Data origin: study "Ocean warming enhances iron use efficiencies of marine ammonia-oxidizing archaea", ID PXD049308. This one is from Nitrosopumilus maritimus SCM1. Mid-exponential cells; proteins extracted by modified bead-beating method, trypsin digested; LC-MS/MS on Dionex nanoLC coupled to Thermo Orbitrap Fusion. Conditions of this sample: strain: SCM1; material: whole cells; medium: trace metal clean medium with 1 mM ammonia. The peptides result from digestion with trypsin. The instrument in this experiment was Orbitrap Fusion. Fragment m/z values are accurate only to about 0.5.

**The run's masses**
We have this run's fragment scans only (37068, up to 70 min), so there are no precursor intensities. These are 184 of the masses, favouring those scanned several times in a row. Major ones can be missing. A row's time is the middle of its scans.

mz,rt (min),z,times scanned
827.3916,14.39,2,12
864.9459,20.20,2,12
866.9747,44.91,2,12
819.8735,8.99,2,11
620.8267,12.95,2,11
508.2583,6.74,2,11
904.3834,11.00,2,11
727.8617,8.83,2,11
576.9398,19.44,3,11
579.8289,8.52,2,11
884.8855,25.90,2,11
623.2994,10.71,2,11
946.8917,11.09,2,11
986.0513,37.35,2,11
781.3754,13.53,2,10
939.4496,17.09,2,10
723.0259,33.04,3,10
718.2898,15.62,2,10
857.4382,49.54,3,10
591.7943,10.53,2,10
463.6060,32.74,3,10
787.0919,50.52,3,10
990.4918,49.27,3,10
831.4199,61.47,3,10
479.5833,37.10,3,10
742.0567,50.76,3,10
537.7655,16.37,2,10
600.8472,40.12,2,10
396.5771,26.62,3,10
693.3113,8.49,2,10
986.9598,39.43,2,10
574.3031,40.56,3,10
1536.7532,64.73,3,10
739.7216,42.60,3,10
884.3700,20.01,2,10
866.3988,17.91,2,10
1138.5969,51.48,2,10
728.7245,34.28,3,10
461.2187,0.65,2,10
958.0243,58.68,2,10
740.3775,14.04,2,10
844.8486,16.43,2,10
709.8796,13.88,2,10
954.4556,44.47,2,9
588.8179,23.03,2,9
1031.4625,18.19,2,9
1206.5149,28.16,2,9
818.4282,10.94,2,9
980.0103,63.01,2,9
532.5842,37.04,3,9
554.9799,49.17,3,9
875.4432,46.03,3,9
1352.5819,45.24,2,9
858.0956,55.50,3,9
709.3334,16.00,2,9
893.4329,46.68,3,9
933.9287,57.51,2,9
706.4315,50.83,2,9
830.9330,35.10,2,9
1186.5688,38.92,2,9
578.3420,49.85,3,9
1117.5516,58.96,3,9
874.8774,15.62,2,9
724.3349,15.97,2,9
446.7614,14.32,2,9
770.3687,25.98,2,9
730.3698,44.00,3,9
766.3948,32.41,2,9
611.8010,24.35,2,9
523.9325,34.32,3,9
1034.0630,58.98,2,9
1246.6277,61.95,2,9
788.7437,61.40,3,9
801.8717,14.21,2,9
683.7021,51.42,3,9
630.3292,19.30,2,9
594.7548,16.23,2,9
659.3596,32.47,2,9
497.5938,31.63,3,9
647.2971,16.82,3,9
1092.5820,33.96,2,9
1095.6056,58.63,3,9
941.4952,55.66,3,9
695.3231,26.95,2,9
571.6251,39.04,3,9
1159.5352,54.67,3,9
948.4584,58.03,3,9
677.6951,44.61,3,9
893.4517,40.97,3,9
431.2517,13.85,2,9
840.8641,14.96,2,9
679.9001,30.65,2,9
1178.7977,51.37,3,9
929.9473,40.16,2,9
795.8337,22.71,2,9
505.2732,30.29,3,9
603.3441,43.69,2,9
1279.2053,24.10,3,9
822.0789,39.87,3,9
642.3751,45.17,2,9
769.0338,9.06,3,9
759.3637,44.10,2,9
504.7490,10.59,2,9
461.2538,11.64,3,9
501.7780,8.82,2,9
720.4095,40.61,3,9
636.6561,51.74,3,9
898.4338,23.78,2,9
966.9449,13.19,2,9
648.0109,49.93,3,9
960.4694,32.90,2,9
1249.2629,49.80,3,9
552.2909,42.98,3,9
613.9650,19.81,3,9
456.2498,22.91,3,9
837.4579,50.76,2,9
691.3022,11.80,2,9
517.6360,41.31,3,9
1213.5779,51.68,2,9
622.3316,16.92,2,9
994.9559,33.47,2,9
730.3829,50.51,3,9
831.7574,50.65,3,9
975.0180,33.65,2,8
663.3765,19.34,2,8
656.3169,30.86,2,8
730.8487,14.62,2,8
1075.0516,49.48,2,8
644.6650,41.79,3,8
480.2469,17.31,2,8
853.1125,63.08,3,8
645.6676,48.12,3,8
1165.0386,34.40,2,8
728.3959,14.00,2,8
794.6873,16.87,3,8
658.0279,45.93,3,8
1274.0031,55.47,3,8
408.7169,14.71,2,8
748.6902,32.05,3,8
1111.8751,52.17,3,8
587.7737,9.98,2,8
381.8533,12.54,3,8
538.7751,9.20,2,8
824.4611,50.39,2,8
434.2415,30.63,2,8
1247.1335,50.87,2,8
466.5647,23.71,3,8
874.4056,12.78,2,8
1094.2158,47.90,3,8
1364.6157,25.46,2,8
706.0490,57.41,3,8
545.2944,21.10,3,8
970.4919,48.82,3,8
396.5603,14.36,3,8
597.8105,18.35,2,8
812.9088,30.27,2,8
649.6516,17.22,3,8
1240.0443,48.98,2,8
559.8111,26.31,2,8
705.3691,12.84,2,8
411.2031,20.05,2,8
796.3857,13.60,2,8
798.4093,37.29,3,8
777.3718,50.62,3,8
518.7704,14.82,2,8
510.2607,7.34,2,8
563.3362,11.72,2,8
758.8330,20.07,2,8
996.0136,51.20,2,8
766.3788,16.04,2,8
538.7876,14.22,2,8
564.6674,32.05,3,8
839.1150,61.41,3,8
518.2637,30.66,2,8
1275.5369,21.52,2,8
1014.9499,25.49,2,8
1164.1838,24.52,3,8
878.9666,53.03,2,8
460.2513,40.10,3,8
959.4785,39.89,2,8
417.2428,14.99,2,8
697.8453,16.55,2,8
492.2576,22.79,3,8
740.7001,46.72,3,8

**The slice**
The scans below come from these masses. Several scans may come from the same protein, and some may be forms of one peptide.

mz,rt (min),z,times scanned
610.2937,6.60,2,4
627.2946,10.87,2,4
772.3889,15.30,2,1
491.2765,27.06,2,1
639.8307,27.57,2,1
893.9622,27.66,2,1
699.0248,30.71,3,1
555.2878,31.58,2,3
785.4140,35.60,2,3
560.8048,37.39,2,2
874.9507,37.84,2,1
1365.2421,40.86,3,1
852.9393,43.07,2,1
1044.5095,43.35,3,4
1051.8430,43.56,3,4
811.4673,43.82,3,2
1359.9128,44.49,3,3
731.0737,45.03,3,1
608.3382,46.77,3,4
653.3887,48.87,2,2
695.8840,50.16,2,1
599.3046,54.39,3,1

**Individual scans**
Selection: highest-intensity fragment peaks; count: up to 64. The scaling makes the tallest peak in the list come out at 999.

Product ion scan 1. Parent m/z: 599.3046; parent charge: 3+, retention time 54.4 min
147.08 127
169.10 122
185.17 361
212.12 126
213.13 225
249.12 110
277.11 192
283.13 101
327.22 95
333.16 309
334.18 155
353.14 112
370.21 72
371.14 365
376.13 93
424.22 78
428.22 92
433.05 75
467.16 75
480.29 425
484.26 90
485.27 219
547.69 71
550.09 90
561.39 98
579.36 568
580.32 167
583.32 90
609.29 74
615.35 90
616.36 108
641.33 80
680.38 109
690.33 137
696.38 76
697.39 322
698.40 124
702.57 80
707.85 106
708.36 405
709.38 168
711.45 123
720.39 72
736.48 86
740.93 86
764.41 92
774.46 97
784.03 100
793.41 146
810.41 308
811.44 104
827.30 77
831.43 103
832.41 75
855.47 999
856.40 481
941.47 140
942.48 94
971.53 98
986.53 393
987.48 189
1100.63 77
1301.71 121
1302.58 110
Interpreted peaks: [(147.08, "y1 +K"), (333.16, "y3 +GE"), (480.29, "y4 +F"), (579.36, "y5 +V"), (708.36, "y6 +E"), (855.47, "y7 +F"), (428.22, "y7++"), (986.53, "y8 +M"), (550.09, "y9++ +L"), (1301.71, "y11 +SD"), (213.13, "b2 +VI"), (327.22, "b3 +N"), (424.22, "b4 +P"), (697.39, "b7 +ASD"), (810.41, "b8 +L"), (941.47, "b9 +M"), (609.29, "b11++ +FE"), (561.39, "y5-H2O"), (690.33, "y6-H2O"), (680.38, "b7-NH3"), (793.41, "b8-NH3"), (185.17, "a2"), (580.32, "y5 13C"), (698.40, "b7 13C"), (709.38, "y6 13C"), (811.44, "b8 13C"), (856.40, "y7 13C"), (942.48, "b9 13C"), (987.48, "y8 13C"), (1302.58, "y11 13C")]
Candidate: VINPASDLMFEVFGEK
Estimated confidence: secure, 99%
Close rivals: -
Protein: Endoribonuclease L-PSP (Nmar_1092, A9A4L0)

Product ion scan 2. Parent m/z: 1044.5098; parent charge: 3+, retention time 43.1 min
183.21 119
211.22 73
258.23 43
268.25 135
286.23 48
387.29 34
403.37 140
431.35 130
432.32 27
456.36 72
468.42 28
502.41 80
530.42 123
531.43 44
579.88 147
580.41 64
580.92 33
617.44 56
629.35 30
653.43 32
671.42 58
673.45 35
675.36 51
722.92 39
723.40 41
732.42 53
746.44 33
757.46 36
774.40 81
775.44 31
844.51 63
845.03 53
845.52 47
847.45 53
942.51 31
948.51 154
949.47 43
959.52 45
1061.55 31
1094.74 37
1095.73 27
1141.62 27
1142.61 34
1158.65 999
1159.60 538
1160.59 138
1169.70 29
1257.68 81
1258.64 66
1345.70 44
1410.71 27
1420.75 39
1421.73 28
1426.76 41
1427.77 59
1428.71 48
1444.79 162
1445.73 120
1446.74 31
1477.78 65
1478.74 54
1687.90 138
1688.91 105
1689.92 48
Interpreted peaks: [(617.44, "y6"), (732.42, "y7 +D"), (847.45, "y8 +D"), (948.51, "y9 +T"), (1061.55, "y10 +I"), (1158.65, "y11 +P"), (579.88, "y11++"), (1257.68, "y12 +V"), (629.35, "y12++"), (1420.75, "y13 +Y"), (1477.78, "y14 +G"), (1687.90, "y16 +PI"), (844.51, "y16++"), (387.29, "b3 +WVT"), (671.42, "b6 +VNA"), (1345.70, "b12"), (1444.79, "b13 +V"), (1141.62, "y11-NH3"), (268.25, "b2-H2O"), (468.42, "b4-H2O"), (653.43, "b6-H2O"), (1426.76, "b13-H2O"), (1427.77, "b13-NH3"), (258.23, "a2"), (949.47, "y9 13C"), (1159.60, "y11 13C"), (1258.64, "y12 13C"), (1421.73, "y13 13C"), (1428.71, "b13-NH3 13C"), (1445.73, "b13 13C"), (1478.74, "y14 13C"), (1688.91, "y16 13C")]
Candidate: WVTVNAPDSFNNVPIGYVPITDDENAAGR
Estimated confidence: secure, 99%
Close rivals: -
Protein: Small ribosomal subunit protein eS1 (rps3ae, A9A4V4)

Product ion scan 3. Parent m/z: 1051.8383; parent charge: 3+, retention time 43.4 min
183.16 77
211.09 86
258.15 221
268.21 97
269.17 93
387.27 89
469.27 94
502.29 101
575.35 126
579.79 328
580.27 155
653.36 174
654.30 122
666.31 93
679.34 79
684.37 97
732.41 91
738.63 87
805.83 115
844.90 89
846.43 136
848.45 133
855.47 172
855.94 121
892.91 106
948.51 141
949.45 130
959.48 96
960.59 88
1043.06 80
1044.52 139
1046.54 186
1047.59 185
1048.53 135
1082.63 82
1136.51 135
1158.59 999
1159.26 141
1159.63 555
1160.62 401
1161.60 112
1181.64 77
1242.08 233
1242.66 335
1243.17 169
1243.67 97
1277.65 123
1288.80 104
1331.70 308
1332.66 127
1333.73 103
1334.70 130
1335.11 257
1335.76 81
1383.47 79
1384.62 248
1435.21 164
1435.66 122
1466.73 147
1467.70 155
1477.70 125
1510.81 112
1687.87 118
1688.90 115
Interpreted peaks: [(732.41, "y7"), (948.51, "y9 +TD"), (1158.59, "y11 +PI"), (579.79, "y11++"), (1477.70, "y14 +GYV"), (1687.87, "y16 +PI"), (844.90, "y16++"), (1242.08, "y23++"), (1277.65, "y24++ +A"), (1335.11, "y25++ +N"), (1384.62, "y26++ +V"), (387.27, "b3 +WVT"), (1466.73, "b13"), (1044.52, "y10-NH3"), (268.21, "b2-H2O"), (653.36, "b6-H2O"), (258.15, "a2"), (1467.70, "b13 13C"), (1688.90, "y16 13C")]
Candidate: WVTVNAPDSFNNVPIGYVPITDDENAAGR + a sodium ion in place of a proton (+21.982 Da) (site open)
Estimated confidence: uncertain, 40%
Close rivals: something unlisted - uncertain, 60%
Protein: Small ribosomal subunit protein eS1 (rps3ae, A9A4V4), if the peptide is right

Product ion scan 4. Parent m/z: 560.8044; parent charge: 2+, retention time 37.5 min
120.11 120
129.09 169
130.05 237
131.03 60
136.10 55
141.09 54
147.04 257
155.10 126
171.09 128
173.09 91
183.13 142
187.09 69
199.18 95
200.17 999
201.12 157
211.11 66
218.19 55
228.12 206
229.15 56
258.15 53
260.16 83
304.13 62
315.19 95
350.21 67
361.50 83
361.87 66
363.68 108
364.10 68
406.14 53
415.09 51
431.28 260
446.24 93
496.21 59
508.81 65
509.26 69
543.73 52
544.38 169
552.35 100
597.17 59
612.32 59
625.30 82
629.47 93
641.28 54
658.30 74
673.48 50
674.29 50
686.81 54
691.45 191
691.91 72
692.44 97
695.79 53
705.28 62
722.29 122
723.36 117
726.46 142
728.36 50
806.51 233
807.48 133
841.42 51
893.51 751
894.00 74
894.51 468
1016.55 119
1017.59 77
Interpreted peaks: [(147.04, "y1 +K"), (260.16, "y2 +L"), (431.28, "y4 +GN"), (544.38, "y5 +I"), (691.45, "y6 +F"), (806.51, "y7 +D"), (893.51, "y8 +S"), (228.12, "b2 +NL"), (315.19, "b3 +S"), (129.09, "y1-H2O"), (130.05, "y1-NH3"), (211.11, "b2-NH3"), (200.17, "a2"), (120.11, "Imm-F"), (807.48, "y7 13C")]
Candidate: NLSDFIGNLK
Estimated confidence: secure, 99%
Close rivals: -
Protein: Gins51 C-terminal domain-containing protein (Nmar_1789, A9A3Y5)

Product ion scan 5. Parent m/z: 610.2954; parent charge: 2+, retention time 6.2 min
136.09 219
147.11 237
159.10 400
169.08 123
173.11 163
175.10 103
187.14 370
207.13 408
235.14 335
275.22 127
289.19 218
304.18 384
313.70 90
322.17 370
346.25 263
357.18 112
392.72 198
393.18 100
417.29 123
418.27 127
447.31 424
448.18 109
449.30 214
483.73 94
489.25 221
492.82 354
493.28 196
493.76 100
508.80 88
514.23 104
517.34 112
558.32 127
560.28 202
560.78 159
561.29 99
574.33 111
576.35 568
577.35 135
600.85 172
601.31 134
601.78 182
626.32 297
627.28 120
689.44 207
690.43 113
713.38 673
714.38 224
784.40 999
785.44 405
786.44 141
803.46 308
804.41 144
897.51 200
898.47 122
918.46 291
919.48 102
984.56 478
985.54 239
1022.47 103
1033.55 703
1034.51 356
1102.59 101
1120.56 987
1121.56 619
Interpreted peaks: [(147.11, "y1 +K"), (275.22, "y2 +Q"), (346.25, "y3 +A"), (447.31, "y4 +T"), (576.35, "y5 +E"), (689.44, "y6 +L"), (803.46, "y7 +N"), (918.46, "y8 +D"), (1033.55, "y9 +D"), (517.34, "y9++"), (1120.56, "y10 +S"), (560.78, "y10++"), (187.14, "b2 +VS"), (417.29, "b4 +DD"), (558.32, "y5-H2O"), (169.08, "b2-H2O"), (514.23, "b5-NH3"), (626.32, "b6-H2O"), (159.10, "a2"), (601.31, "precursor-H2O++"), (448.18, "y4 13C"), (577.35, "y5 13C"), (690.43, "y6 13C"), (804.41, "y7 13C"), (919.48, "y8 13C"), (1034.51, "y9 13C"), (1121.56, "y10 13C")]
Candidate: VSDDNLETAQK
Estimated confidence: secure, 99%
Close rivals: -
Protein: Endoribonuclease L-PSP (Nmar_1092, A9A4L0)

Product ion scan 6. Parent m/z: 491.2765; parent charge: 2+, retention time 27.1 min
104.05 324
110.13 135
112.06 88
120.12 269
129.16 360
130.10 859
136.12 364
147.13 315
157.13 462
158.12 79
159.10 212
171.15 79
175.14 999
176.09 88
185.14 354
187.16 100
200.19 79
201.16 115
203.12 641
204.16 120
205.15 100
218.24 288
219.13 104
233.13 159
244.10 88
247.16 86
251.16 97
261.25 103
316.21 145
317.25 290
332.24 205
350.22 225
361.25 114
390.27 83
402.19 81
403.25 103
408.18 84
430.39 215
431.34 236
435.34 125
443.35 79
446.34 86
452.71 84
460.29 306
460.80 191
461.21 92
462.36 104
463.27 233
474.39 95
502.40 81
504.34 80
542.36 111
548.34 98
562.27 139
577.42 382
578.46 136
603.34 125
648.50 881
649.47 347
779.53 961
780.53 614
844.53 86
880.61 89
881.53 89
Interpreted peaks: [(147.13, "y1 +K"), (218.24, "y2 +A"), (317.25, "y3 +V"), (430.39, "y4 +L"), (577.42, "y5 +F"), (648.50, "y6 +A"), (779.53, "y7 +M"), (390.27, "y7++"), (880.61, "y8 +T"), (203.12, "b2 +TT"), (129.16, "y1-H2O"), (130.10, "y1-NH3"), (200.19, "y2-H2O"), (201.16, "y2-NH3"), (185.14, "b2-H2O"), (316.21, "b3-H2O"), (175.14, "a2"), (104.05, "Imm-M"), (120.12, "Imm-F"), (578.46, "y5 13C"), (649.47, "y6 13C"), (780.53, "y7 13C")]
Candidate: TTMAFLVAK
Estimated confidence: secure, 99%
Close rivals: -
Protein: AAA ATPase central domain protein (Nmar_0270, A9A338)

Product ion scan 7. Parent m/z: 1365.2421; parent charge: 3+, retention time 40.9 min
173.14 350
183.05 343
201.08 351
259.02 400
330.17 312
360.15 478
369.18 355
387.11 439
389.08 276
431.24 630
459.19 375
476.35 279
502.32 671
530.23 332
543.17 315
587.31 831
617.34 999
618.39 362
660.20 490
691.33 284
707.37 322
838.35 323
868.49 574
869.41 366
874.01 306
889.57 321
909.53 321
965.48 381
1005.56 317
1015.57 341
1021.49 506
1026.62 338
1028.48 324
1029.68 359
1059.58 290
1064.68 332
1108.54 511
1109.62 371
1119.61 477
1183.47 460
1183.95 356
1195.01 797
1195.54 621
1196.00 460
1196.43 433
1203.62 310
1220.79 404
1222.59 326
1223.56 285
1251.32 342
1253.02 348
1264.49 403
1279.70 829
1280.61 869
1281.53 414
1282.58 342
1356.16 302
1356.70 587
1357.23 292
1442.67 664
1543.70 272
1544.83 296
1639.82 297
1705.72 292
Interpreted peaks: [(360.15, "y3 +NVK"), (431.24, "y4 +A"), (502.32, "y5 +A"), (617.34, "y6 +D"), (1021.49, "y9 +C(+57.02)ML"), (1108.54, "y10 +S"), (1222.59, "y11 +N"), (1279.70, "y12 +G"), (1442.67, "y13 +Y"), (1543.70, "y14 +T"), (1195.01, "y22++"), (201.08, "b2 +TV"), (330.17, "b3 +E"), (459.19, "b4 +E"), (587.31, "b5 +Q"), (868.49, "b8 +PIA"), (1028.48, "b9 +C(+57.02)"), (1183.47, "b20++"), (173.14, "a2"), (1705.72, "b14 or y30++"), (618.39, "y6 13C"), (869.41, "b8 13C"), (1109.62, "y10 13C"), (1223.56, "y11 13C"), (1544.83, "y14 13C")]
Candidate: TVEEQPIAC(+57.02)TM(+15.99)QWDPMC(+57.02)GVDGETYGNSC(+57.02)MLDAANVK
Estimated confidence: favoured, 80%
Close rivals: TVEEQPIAC(+57.02)TMQWDPM(+15.99)C(+57.02)GVDGETYGNSC(+57.02)MLDAANVK - outside chance, 5%
Protein: Protease inhibitor Kazal-type (Nmar_1250, A9A1G7)

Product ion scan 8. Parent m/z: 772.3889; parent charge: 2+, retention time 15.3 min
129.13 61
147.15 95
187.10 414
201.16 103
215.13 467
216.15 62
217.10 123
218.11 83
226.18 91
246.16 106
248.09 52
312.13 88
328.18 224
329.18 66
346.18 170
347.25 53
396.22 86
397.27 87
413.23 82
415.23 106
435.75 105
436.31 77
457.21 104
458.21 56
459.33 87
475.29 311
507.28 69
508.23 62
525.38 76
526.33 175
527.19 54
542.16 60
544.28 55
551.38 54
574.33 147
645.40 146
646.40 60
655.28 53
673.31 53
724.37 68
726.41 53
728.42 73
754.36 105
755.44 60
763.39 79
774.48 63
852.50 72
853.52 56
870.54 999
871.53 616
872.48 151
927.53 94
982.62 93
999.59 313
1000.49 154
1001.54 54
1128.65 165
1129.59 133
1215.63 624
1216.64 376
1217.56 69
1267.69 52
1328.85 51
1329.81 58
Interpreted peaks: [(147.15, "y1 +K"), (346.18, "y3 +QA"), (475.29, "y4 +E"), (574.33, "y5 +V"), (645.40, "y6 +A"), (870.54, "y8 +PQ"), (435.75, "y8++"), (999.59, "y9 +E"), (1128.65, "y10 +E"), (1215.63, "y11 +S"), (1328.85, "y12 +I"), (215.13, "b2 +DV"), (328.18, "b3 +I"), (415.23, "b4 +S"), (544.28, "b5 +E"), (673.31, "b6 +E"), (129.13, "y1-H2O"), (201.16, "y2-NH3"), (457.21, "y4-H2O"), (852.50, "y8-H2O"), (982.62, "y9-NH3"), (397.27, "b4-H2O"), (526.33, "b5-H2O"), (655.28, "b6-H2O"), (187.10, "a2"), (527.19, "b5-H2O 13C"), (646.40, "y6 13C"), (871.53, "y8 13C"), (1000.49, "y9 13C"), (1129.59, "y10 13C"), (1216.64, "y11 13C")]
Candidate: DVISEEPQAVEQAK picked at isotope +1
Estimated confidence: probable, 90%
Close rivals: -
Protein: Aspartyl/glutamyl-tRNA(Asn/Gln) amidotransferase subunit B (gatB, A9A1C9)

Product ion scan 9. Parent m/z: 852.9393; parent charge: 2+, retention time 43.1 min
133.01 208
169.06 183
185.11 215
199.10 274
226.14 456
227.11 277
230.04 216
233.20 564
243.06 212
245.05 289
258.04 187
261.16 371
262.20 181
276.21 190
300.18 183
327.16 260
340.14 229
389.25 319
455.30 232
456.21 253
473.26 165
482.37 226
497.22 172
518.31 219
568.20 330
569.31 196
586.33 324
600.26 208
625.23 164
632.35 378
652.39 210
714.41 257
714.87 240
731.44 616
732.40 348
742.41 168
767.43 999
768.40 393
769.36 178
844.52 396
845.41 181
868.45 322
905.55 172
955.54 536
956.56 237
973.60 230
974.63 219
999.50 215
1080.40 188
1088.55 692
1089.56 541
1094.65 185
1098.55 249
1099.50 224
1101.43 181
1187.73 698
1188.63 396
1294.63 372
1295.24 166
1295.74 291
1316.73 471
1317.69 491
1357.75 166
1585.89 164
Interpreted peaks: [(276.21, "y2 +EK"), (632.35, "y6"), (731.44, "y7 +V"), (844.52, "y8 +I"), (973.60, "y9 +E"), (1088.55, "y10 +D"), (1187.73, "y11 +V"), (1316.73, "y12 +E"), (261.16, "b2 +FL"), (518.31, "b4 +QE"), (243.06, "b2-H2O"), (600.26, "b5-NH3"), (233.20, "a2"), (389.25, "y3 or b3"), (714.41, "b6-H2O or y7-NH3"), (845.41, "y8 13C"), (1089.56, "y10 13C"), (1188.63, "y11 13C")]
Candidate: FLQEVDEIVGADLEK
Estimated confidence: secure, 99%
Close rivals: -
Protein: Gins51 C-terminal domain-containing protein (Nmar_1789, A9A3Y5)

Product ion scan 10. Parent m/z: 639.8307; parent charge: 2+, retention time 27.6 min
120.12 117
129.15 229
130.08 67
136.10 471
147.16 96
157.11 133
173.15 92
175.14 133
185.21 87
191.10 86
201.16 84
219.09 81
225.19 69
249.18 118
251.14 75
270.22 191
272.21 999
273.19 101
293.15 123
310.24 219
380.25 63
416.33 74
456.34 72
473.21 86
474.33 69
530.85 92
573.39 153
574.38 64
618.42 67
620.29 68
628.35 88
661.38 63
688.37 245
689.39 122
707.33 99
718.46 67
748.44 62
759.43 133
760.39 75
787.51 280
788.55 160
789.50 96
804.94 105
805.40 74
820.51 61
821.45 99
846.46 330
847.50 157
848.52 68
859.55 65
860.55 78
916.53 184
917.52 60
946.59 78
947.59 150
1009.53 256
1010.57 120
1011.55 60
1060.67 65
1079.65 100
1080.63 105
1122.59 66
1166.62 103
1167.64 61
Interpreted peaks: [(175.14, "y1 +R"), (272.21, "y2 +P"), (628.35, "y5 +QID"), (759.43, "y6 +M"), (380.25, "y6++"), (846.46, "y7 +S"), (1009.53, "y8 +Y"), (1122.59, "y9 +L"), (157.11, "b2 +GV"), (270.22, "b3 +L"), (129.15, "a2"), (136.10, "Imm-Y"), (760.39, "y6 13C"), (847.50, "y7 13C"), (1010.57, "y8 13C")]
Candidate: GVLYSMQIDPR
Estimated confidence: secure, 99%
Close rivals: -
Protein: AAA ATPase central domain protein (Nmar_0270, A9A338)

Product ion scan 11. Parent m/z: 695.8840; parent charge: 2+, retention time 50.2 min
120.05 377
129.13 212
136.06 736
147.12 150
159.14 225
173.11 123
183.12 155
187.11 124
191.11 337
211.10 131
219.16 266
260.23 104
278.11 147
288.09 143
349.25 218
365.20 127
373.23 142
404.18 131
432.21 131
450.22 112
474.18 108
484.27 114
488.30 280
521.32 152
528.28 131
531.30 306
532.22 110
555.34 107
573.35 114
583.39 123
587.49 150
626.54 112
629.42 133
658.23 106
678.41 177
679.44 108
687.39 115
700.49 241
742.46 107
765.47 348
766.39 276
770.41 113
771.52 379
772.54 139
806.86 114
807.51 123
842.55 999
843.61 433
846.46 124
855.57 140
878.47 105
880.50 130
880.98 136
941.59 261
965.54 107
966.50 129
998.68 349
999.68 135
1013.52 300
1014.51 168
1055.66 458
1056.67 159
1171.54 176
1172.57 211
Interpreted peaks: [(147.12, "y1 +K"), (260.23, "y2 +L"), (373.23, "y3 +I"), (488.30, "y4 +D"), (587.49, "y5 +V"), (700.49, "y6 +L"), (771.52, "y7 +A"), (842.55, "y8 +A"), (941.59, "y9 +V"), (998.68, "y10 +G"), (1055.66, "y11 +G"), (173.11, "b2 +GD"), (450.22, "b5 +YGG"), (129.13, "y1-H2O"), (432.21, "b5-H2O"), (531.30, "b6-H2O"), (365.20, "a4"), (521.32, "a6"), (136.06, "Imm-Y"), (532.22, "b6-H2O 13C"), (772.54, "y7 13C"), (843.61, "y8 13C"), (999.68, "y10 13C"), (1056.67, "y11 13C")]
Candidate: GDYGGVAALVDILK
Estimated confidence: secure, 99%
Close rivals: -
Protein: AAA ATPase central domain protein (Nmar_0270, A9A338)

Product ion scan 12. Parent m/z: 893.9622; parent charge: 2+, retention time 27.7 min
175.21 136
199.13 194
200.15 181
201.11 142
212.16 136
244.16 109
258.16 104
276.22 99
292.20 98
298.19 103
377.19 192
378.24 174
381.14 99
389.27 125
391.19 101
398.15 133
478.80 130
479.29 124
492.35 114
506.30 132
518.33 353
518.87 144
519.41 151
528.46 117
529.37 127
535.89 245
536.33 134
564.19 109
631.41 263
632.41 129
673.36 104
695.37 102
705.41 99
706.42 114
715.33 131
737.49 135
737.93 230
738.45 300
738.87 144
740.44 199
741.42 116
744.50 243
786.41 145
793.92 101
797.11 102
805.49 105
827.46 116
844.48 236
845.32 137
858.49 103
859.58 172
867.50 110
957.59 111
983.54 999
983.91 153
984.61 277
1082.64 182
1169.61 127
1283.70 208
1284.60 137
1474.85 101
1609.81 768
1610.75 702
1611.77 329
Interpreted peaks: [(244.16, "y2 +PK"), (381.14, "y3 +H"), (983.54, "y8"), (1082.64, "y9 +V"), (1169.61, "y10 +S"), (1283.70, "y11 +N"), (793.92, "y14++ +GFV"), (258.16, "b3 +LSG"), (705.41, "b7"), (740.44, "y6-NH3"), (786.41, "b8-H2O"), (377.19, "a4"), (492.35, "y4-NH3 or y8++"), (741.42, "y6-NH3 13C"), (1284.60, "y11 13C")]
Candidate: LSGFVNSVPEFTQHPK
Estimated confidence: secure, 99%
Close rivals: -
Protein: Endoribonuclease L-PSP (Nmar_1092, A9A4L0)

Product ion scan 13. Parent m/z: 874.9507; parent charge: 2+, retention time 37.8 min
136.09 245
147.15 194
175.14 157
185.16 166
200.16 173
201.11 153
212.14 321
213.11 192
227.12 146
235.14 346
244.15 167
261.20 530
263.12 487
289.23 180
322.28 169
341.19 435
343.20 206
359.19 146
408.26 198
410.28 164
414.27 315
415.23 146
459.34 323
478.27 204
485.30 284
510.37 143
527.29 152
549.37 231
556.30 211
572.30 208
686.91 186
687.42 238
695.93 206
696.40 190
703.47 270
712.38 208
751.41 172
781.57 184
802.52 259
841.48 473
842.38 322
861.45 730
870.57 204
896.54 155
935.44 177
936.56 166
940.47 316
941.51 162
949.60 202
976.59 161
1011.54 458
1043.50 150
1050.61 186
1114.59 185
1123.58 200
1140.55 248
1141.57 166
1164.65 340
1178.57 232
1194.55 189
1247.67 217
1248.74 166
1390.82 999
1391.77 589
Interpreted peaks: [(147.15, "y1 +K"), (289.23, "y3 +AA"), (459.34, "y5 +GI"), (572.30, "y6 +I"), (703.47, "y7 +M"), (802.52, "y8 +V"), (949.60, "y9 +F"), (1050.61, "y10 +T"), (1164.65, "y11 +N"), (1390.82, "y13 +PE"), (695.93, "y13++"), (359.19, "b3 +ETQ"), (200.16, "y2-H2O"), (341.19, "b3-H2O"), (1391.77, "y13 13C")]
Candidate: ETQPENTFVMIGIAAK
Estimated confidence: secure, 99%
Close rivals: -
Protein: DUF4352 domain-containing protein (Nmar_0789, A9A5H4)

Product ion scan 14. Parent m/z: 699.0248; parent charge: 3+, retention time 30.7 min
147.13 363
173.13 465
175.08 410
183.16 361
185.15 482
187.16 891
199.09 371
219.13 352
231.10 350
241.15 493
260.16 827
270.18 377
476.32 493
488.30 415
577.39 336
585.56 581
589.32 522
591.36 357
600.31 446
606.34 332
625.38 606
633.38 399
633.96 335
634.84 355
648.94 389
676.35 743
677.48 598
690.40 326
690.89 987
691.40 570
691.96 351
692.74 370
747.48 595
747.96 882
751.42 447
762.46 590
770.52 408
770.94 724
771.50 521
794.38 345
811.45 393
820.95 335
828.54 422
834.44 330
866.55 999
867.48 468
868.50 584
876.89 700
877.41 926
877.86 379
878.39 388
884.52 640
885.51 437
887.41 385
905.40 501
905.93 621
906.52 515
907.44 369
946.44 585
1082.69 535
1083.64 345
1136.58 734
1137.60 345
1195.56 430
Interpreted peaks: [(175.08, "y1 +R"), (488.30, "y4 +TVL"), (625.38, "y5 +H"), (762.46, "y6 +H"), (633.38, "y10++"), (690.89, "y11++ +D"), (747.48, "y12++ +I"), (811.45, "y13++ +Q"), (868.50, "y14++ +N"), (270.18, "y2-H2O"), (231.10, "a2")]
Candidate: (+42.01)-SETNQIDINYLHHTVLR
Estimated confidence: secure, 99%
Close rivals: -
Protein: Gins51 C-terminal domain-containing protein (Nmar_1789, A9A3Y5)

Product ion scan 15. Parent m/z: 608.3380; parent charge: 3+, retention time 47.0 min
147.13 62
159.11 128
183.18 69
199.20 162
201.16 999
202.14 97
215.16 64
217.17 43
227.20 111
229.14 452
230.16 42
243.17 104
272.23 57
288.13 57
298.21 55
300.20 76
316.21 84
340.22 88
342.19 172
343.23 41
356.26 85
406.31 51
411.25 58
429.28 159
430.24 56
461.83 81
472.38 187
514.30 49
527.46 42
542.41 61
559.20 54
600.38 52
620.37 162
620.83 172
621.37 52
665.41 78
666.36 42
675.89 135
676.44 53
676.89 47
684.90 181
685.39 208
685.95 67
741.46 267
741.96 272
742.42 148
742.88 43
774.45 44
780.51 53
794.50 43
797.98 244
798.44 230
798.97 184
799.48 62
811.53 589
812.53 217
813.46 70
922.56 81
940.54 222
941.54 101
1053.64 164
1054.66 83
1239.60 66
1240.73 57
Interpreted peaks: [(147.13, "y1 +K"), (472.38, "y4 +PVE"), (600.38, "y5 +K"), (811.53, "y7 +PN"), (406.31, "y7++"), (940.54, "y8 +E"), (1053.64, "y9 +L"), (527.46, "y9++"), (1239.60, "y10 +W"), (620.83, "y10++"), (684.90, "y11++ +E"), (741.46, "y12++ +L"), (797.98, "y13++ +L"), (229.14, "b2 +DL"), (342.19, "b3 +L"), (774.45, "b13++"), (794.50, "y7-NH3"), (922.56, "y8-H2O"), (461.83, "y8-H2O++"), (201.16, "a2"), (159.11, "Imm-W"), (812.53, "y7 13C"), (941.54, "y8 13C"), (1054.66, "y9 13C"), (1240.73, "y10 13C")]
Candidate: DLLLEWLEPNKPVEK
Estimated confidence: secure, 99%
Close rivals: -
Protein: DUF4352 domain-containing protein (Nmar_0789, A9A5H4)

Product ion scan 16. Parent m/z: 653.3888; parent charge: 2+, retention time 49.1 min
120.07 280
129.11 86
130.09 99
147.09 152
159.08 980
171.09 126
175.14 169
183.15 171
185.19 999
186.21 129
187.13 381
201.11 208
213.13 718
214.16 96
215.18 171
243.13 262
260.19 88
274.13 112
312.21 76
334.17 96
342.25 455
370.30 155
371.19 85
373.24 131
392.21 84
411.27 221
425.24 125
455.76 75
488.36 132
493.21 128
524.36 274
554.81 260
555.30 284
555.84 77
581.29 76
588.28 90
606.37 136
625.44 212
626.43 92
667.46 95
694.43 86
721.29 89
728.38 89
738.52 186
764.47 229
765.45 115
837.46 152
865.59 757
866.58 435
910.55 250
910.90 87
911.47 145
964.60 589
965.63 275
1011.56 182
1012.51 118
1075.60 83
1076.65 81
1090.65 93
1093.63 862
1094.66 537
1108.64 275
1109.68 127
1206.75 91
Interpreted peaks: [(147.09, "y1 +K"), (260.19, "y2 +L"), (373.24, "y3 +I"), (488.36, "y4 +D"), (764.47, "y6 +LY"), (865.59, "y7 +T"), (964.60, "y8 +V"), (1093.63, "y9 +E"), (1206.75, "y10 +L"), (213.13, "b2 +VL"), (342.25, "b3 +E"), (129.11, "y1-H2O"), (130.09, "y1-NH3"), (1075.60, "y9-H2O"), (524.36, "b5-H2O"), (185.19, "a2"), (765.45, "y6 13C"), (866.58, "y7 13C"), (965.63, "y8 13C"), (1094.66, "y9 13C")]
Candidate: VLEVTLYDILK
Estimated confidence: secure, 99%
Close rivals: -
Protein: Small ribosomal subunit protein eS1 (rps3ae, A9A4V4)

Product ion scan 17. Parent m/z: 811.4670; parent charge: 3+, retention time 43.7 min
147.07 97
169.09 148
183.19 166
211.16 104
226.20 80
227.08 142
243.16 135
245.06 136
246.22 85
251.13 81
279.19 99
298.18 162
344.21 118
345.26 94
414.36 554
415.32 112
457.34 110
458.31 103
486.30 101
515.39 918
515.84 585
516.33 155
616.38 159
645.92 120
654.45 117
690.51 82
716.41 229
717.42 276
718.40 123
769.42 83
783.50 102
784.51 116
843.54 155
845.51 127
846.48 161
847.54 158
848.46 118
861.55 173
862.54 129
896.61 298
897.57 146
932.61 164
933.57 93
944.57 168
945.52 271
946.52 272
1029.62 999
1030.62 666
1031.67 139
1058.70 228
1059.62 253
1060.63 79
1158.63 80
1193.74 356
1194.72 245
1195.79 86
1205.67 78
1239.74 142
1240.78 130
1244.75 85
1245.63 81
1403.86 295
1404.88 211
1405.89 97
Interpreted peaks: [(147.07, "y1 +K"), (246.22, "y2 +V"), (414.36, "y4 +PA"), (690.51, "y6 +YI"), (861.55, "y8 +GN"), (932.61, "y9 +A"), (1029.62, "y10 +P"), (515.39, "y10++"), (1239.74, "y12 +PI"), (946.52, "y18++"), (654.45, "b6"), (783.50, "b7 +E"), (896.61, "b8 +L"), (1193.74, "b11 +PEA"), (645.92, "b12++ +P"), (1403.86, "b13 +I"), (1058.70, "b20++"), (843.54, "y8-H2O"), (944.57, "b18-H2O++"), (415.32, "y4 13C"), (897.57, "b8 13C"), (933.57, "y9 13C"), (1030.62, "y10 13C"), (1194.72, "b11 13C"), (1240.78, "y12 13C"), (1404.88, "b13 13C")]
Candidate: LKELGIELPEAPIPAGNYIPAVK
Estimated confidence: secure, 98%
Close rivals: -
Protein: Endoribonuclease L-PSP (Nmar_1092, A9A4L0)

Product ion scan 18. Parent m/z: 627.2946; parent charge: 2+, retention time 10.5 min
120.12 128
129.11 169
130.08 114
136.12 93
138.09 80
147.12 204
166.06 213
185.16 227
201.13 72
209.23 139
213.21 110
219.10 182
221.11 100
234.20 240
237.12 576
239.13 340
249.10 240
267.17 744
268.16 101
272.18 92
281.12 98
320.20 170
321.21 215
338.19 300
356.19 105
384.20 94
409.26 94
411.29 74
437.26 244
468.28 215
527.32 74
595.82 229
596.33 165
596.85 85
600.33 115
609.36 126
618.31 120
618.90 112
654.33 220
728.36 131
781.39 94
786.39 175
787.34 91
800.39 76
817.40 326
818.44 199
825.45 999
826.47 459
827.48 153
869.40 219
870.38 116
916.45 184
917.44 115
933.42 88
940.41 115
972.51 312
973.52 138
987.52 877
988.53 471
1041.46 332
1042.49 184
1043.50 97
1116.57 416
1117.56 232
Interpreted peaks: [(147.12, "y1 +K"), (234.20, "y2 +S"), (321.21, "y3 +S"), (468.28, "y4 +F"), (654.33, "y6 +GE"), (817.40, "y7 +Y"), (916.45, "y8 +V"), (987.52, "y9 +A"), (1116.57, "y10 +E"), (267.17, "b2 +HE"), (338.19, "b3 +A"), (437.26, "b4 +V"), (600.33, "b5 +Y"), (786.39, "b7 +GE"), (933.42, "b8 +F"), (129.11, "y1-H2O"), (800.39, "y7-NH3"), (249.10, "b2-H2O"), (320.20, "b3-H2O"), (239.13, "a2"), (409.26, "a4 or y7++"), (618.31, "precursor-H2O++"), (120.12, "Imm-F"), (136.12, "Imm-Y"), (787.34, "b7 13C"), (818.44, "y7 13C"), (917.44, "y8 13C"), (988.53, "y9 13C"), (1117.56, "y10 13C")]
Candidate: HEAVYGEFSSK
Estimated confidence: secure, 99%
Close rivals: -
Protein: DUF4352 domain-containing protein (Nmar_0789, A9A5H4)

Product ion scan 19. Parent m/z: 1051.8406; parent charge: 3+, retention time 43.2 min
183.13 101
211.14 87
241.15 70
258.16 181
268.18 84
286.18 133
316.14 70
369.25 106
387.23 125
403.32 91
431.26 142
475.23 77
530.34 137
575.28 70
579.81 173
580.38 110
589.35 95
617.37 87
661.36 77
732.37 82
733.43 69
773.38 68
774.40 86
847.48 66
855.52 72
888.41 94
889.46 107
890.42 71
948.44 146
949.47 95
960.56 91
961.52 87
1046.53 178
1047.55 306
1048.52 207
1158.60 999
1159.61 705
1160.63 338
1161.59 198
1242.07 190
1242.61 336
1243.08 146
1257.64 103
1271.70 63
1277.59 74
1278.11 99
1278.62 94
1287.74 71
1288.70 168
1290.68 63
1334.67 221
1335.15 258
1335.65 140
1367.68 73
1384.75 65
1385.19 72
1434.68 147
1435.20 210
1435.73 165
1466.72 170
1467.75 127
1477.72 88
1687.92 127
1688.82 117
Against scan 2, this peptide measures about 21.99 Da heavier. The peaks in common include scan 2's y7, y8, y9, y11, y11++, y12, y14 and y16. Moved by the same mass: that scan's b12 to 1367.68, b13 to 1466.72.
Interpreted peaks: [(617.37, "y6"), (732.37, "y7 +D"), (847.48, "y8 +D"), (948.44, "y9 +T"), (1158.60, "y11 +PI"), (579.81, "y11++"), (1257.64, "y12 +V"), (1477.72, "y14 +GY"), (1687.92, "y16 +PI"), (1242.07, "y23++"), (1277.59, "y24++ +A"), (1334.67, "y25++ +N"), (1434.68, "y27++ +TV"), (286.18, "b2 +WV"), (387.23, "b3 +T"), (1367.68, "b12"), (1466.72, "b13 +V"), (268.18, "b2-H2O"), (369.25, "b3-H2O"), (888.41, "b8-NH3"), (773.38, "b14-H2O++"), (258.16, "a2"), (949.47, "y9 13C"), (1159.61, "y11 13C"), (1467.75, "b13 13C"), (1688.82, "y16 13C")]
Candidate: WVTVNAPDSFNNVPIGYVPITDDENAAGR plus a sodium ion in place of a proton (+21.982 Da), site not determined
Estimated confidence: probable, 90%
Close rivals: -
Protein: Small ribosomal subunit protein eS1 (rps3ae, A9A4V4)

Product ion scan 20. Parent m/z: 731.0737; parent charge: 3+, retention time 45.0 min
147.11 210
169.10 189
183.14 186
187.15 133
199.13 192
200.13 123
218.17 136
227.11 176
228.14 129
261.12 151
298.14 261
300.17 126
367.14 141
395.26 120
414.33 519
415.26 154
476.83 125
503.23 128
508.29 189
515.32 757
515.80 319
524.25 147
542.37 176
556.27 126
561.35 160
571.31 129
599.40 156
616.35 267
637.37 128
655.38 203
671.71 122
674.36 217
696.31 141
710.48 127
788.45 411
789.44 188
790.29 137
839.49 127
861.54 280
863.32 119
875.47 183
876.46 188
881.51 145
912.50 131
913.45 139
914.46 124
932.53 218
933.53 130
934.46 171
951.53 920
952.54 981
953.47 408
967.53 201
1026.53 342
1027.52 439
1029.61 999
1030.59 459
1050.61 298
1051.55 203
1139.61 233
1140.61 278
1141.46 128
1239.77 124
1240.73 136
Against scan 17, this peptide measures about 241.18 Da lighter. Shared peaks include scan 17's y1, y4, y8, y9, y10, y10++ and y12. Moved by the same mass: scan 17's b7 to 542.37 (b5 here), b8 to 655.38 (b6 here), b11 to 952.54 (b9 here).
Interpreted peaks: [(147.11, "y1 +K"), (414.33, "y4 +PAV"), (861.54, "y8"), (932.53, "y9 +A"), (1029.61, "y10 +P"), (515.32, "y10++"), (1239.77, "y12 +PI"), (300.17, "b3 +ELG"), (542.37, "b5 +IE"), (655.38, "b6 +L"), (881.51, "b8 +PE"), (952.54, "b9 +A"), (395.26, "b4-H2O"), (524.25, "b5-H2O"), (637.37, "b6-H2O"), (934.46, "b9-H2O"), (415.26, "y4 13C"), (933.53, "y9 13C"), (953.47, "b9 13C"), (1030.59, "y10 13C")]
Candidate: ELGIELPEAPIPAGNYIPAVK
Estimated confidence: secure, 98%
Close rivals: -
Protein: Endoribonuclease L-PSP (Nmar_1092, A9A4L0)

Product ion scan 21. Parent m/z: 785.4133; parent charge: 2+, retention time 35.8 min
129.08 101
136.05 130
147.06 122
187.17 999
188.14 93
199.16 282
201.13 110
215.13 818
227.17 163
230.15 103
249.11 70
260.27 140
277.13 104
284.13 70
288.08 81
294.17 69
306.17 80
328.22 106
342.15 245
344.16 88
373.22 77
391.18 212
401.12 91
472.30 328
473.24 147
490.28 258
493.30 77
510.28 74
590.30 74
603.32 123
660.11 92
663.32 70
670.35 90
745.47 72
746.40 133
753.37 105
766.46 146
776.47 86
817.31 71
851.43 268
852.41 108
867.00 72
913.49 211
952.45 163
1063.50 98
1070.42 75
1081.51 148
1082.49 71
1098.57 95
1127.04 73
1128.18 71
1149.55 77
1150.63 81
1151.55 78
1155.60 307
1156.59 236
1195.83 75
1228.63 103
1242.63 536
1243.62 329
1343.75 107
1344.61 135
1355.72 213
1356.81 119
Interpreted peaks: [(147.06, "y1 +K"), (391.18, "y3 +DE"), (490.28, "y4 +V"), (603.32, "y5 +I"), (766.46, "y6 +Y"), (913.49, "y7 +F"), (1098.57, "y9 +GQ"), (1155.60, "y10 +G"), (1242.63, "y11 +S"), (1355.72, "y12 +L"), (215.13, "b2 +TL"), (328.22, "b3 +L"), (472.30, "b5 +SG"), (129.08, "y1-H2O"), (373.22, "y3-H2O"), (1081.51, "y9-NH3"), (1063.50, "b10-NH3"), (187.17, "a2"), (136.05, "Imm-Y"), (1082.49, "y9-NH3 13C"), (1156.59, "y10 13C"), (1243.62, "y11 13C"), (1356.81, "y12 13C")]
Candidate: TLLSGGQFYIVDEK
Estimated confidence: secure, 99%
Close rivals: -
Protein: DUF4352 domain-containing protein (Nmar_0789, A9A5H4)

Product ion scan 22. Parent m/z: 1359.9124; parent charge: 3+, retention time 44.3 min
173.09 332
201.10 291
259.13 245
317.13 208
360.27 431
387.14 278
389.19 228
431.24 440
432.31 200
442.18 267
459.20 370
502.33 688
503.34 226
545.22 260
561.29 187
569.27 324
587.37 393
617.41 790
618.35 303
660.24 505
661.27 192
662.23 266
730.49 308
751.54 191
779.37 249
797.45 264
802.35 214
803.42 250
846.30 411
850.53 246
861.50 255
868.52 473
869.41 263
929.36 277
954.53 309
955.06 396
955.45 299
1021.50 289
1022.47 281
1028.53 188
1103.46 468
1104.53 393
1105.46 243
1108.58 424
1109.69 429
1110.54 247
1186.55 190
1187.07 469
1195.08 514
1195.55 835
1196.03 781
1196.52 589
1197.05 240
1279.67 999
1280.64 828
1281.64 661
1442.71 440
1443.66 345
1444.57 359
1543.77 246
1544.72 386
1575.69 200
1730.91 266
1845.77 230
Interpreted peaks: [(360.27, "y3 +NVK"), (431.24, "y4 +A"), (502.33, "y5 +A"), (617.41, "y6 +D"), (730.49, "y7 +L"), (861.50, "y8 +M"), (1021.50, "y9 +C(+57.02)"), (1108.58, "y10 +S"), (1279.67, "y12 +GN"), (1442.71, "y13 +Y"), (1543.77, "y14 +T"), (1195.08, "y22++"), (201.10, "b2 +TV"), (459.20, "b4 +EE"), (587.37, "b5 +Q"), (797.45, "b7 +PI"), (868.52, "b8 +A"), (1028.53, "b9 +C(+57.02)"), (569.27, "b5-H2O"), (779.37, "b7-H2O"), (850.53, "b8-H2O"), (173.09, "a2"), (503.34, "y5 13C"), (618.35, "y6 13C"), (869.41, "b8 13C"), (1280.64, "y12 13C"), (1443.66, "y13 13C")]
Candidate: TVEEQPIAC(+57.02)TMQWDPMC(+57.02)GVDGETYGNSC(+57.02)MLDAANVK
Estimated confidence: secure, 99%
Close rivals: -
Protein: Protease inhibitor Kazal-type (Nmar_1250, A9A1G7)

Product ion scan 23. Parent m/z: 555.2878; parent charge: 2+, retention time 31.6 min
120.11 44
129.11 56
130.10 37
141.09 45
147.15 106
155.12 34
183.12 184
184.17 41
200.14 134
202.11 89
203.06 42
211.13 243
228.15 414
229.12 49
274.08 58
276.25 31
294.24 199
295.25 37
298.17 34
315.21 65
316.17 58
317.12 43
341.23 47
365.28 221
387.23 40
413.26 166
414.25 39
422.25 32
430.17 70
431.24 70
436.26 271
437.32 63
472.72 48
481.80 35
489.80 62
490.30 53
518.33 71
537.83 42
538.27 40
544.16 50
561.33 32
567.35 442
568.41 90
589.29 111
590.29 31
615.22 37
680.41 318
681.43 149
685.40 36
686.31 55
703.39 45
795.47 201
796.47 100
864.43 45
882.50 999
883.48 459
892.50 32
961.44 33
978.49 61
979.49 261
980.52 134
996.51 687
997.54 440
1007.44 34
Interpreted peaks: [(147.15, "y1 +K"), (294.24, "y2 +F"), (365.28, "y3 +A"), (436.26, "y4 +A"), (567.35, "y5 +M"), (680.41, "y6 +I"), (795.47, "y7 +D"), (882.50, "y8 +S"), (996.51, "y9 +N"), (228.15, "b2 +IN"), (315.21, "b3 +S"), (430.17, "b4 +D"), (129.11, "y1-H2O"), (276.25, "y2-H2O"), (864.43, "y8-H2O"), (978.49, "y9-H2O"), (979.49, "y9-NH3"), (211.13, "b2-NH3"), (298.17, "b3-NH3"), (413.26, "b4-NH3"), (200.14, "a2"), (120.11, "Imm-F"), (414.25, "b4-NH3 13C"), (437.32, "y4 13C"), (568.41, "y5 13C"), (681.43, "y6 13C"), (796.47, "y7 13C"), (883.48, "y8 13C"), (980.52, "y9-NH3 13C"), (997.54, "y9 13C")]
Candidate: INSDIMAAFK
Estimated confidence: secure, 99%
Close rivals: -
Protein: Small ribosomal subunit protein eS1 (rps3ae, A9A4V4)

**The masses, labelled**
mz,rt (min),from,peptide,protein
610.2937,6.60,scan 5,VSDDNLETAQK,Endoribonuclease L-PSP (A9A4L0)
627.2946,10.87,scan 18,HEAVYGEFSSK,DUF4352 domain-containing protein (A9A5H4)
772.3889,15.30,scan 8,DVISEEPQAVEQAK picked at isotope +1,gatB
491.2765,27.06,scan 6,TTMAFLVAK,AAA ATPase central domain protein (A9A338)
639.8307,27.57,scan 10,GVLYSMQIDPR,AAA ATPase central domain protein (A9A338)
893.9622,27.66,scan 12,LSGFVNSVPEFTQHPK,Endoribonuclease L-PSP (A9A4L0)
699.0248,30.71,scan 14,(+42.01)-SETNQIDINYLHHTVLR,Gins51 C-terminal domain-containing protein (A9A3Y5)
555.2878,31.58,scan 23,INSDIMAAFK,rps3ae
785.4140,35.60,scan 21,TLLSGGQFYIVDEK,DUF4352 domain-containing protein (A9A5H4)
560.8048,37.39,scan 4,NLSDFIGNLK,Gins51 C-terminal domain-containing protein (A9A3Y5)
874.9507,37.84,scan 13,ETQPENTFVMIGIAAK,DUF4352 domain-containing protein (A9A5H4)
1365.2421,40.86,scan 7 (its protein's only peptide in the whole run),TVEEQPIAC(+57.02)TM(+15.99)QWDPMC(+57.02)GVDGETYGNSC(+57.02)MLDAANVK (site uncertain),Protease inhibitor Kazal-type (A9A1G7) (rests on one peptide)
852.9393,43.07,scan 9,FLQEVDEIVGADLEK,Gins51 C-terminal domain-containing protein (A9A3Y5)
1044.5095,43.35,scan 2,WVTVNAPDSFNNVPIGYVPITDDENAAGR,rps3ae
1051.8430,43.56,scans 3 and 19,WVTVNAPDSFNNVPIGYVPITDDENAAGR with a sodium ion in place of a proton (+21.982 Da) (unlocalised),rps3ae
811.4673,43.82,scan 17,LKELGIELPEAPIPAGNYIPAVK,Endoribonuclease L-PSP (A9A4L0)
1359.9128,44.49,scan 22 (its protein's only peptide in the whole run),TVEEQPIAC(+57.02)TMQWDPMC(+57.02)GVDGETYGNSC(+57.02)MLDAANVK,Protease inhibitor Kazal-type (A9A1G7) (rests on one peptide)
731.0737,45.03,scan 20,ELGIELPEAPIPAGNYIPAVK,Endoribonuclease L-PSP (A9A4L0)
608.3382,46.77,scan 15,DLLLEWLEPNKPVEK,DUF4352 domain-containing protein (A9A5H4)
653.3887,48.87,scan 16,VLEVTLYDILK,rps3ae
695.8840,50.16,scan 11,GDYGGVAALVDILK,AAA ATPase central domain protein (A9A338)
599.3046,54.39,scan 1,VINPASDLMFEVFGEK,Endoribonuclease L-PSP (A9A4L0)

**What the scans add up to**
- Scans 1, 5, 12, 17 and 20: 5 peptides of Endoribonuclease L-PSP (Nmar_1092, A9A4L0). These scans cover residues 6-28, 52-62 and 91-122 of its 151 residues.
- Scans 2, 16, 19 and 23: 3 peptides of Small ribosomal subunit protein eS1 (rps3ae, A9A4V4). These scans cover residues 17-56 and 166-175 of its 203 residues. Scan 3 may belong here too.
- Scans 4, 9 and 14: 3 peptides of Gins51 C-terminal domain-containing protein (Nmar_1789, A9A3Y5). These scans cover residues 2-18, 35-44 and 138-152 of its 185 residues.
- Scans 6, 10 and 11: 3 peptides of AAA ATPase central domain protein (Nmar_0270, A9A338). These scans cover residues 49-57, 108-121 and 235-245 of its 385 residues.
- Scans 13, 15, 18 and 21: 4 peptides of DUF4352 domain-containing protein (Nmar_0789, A9A5H4). These scans cover residues 60-75, 83-96 and 100-125 of its 162 residues.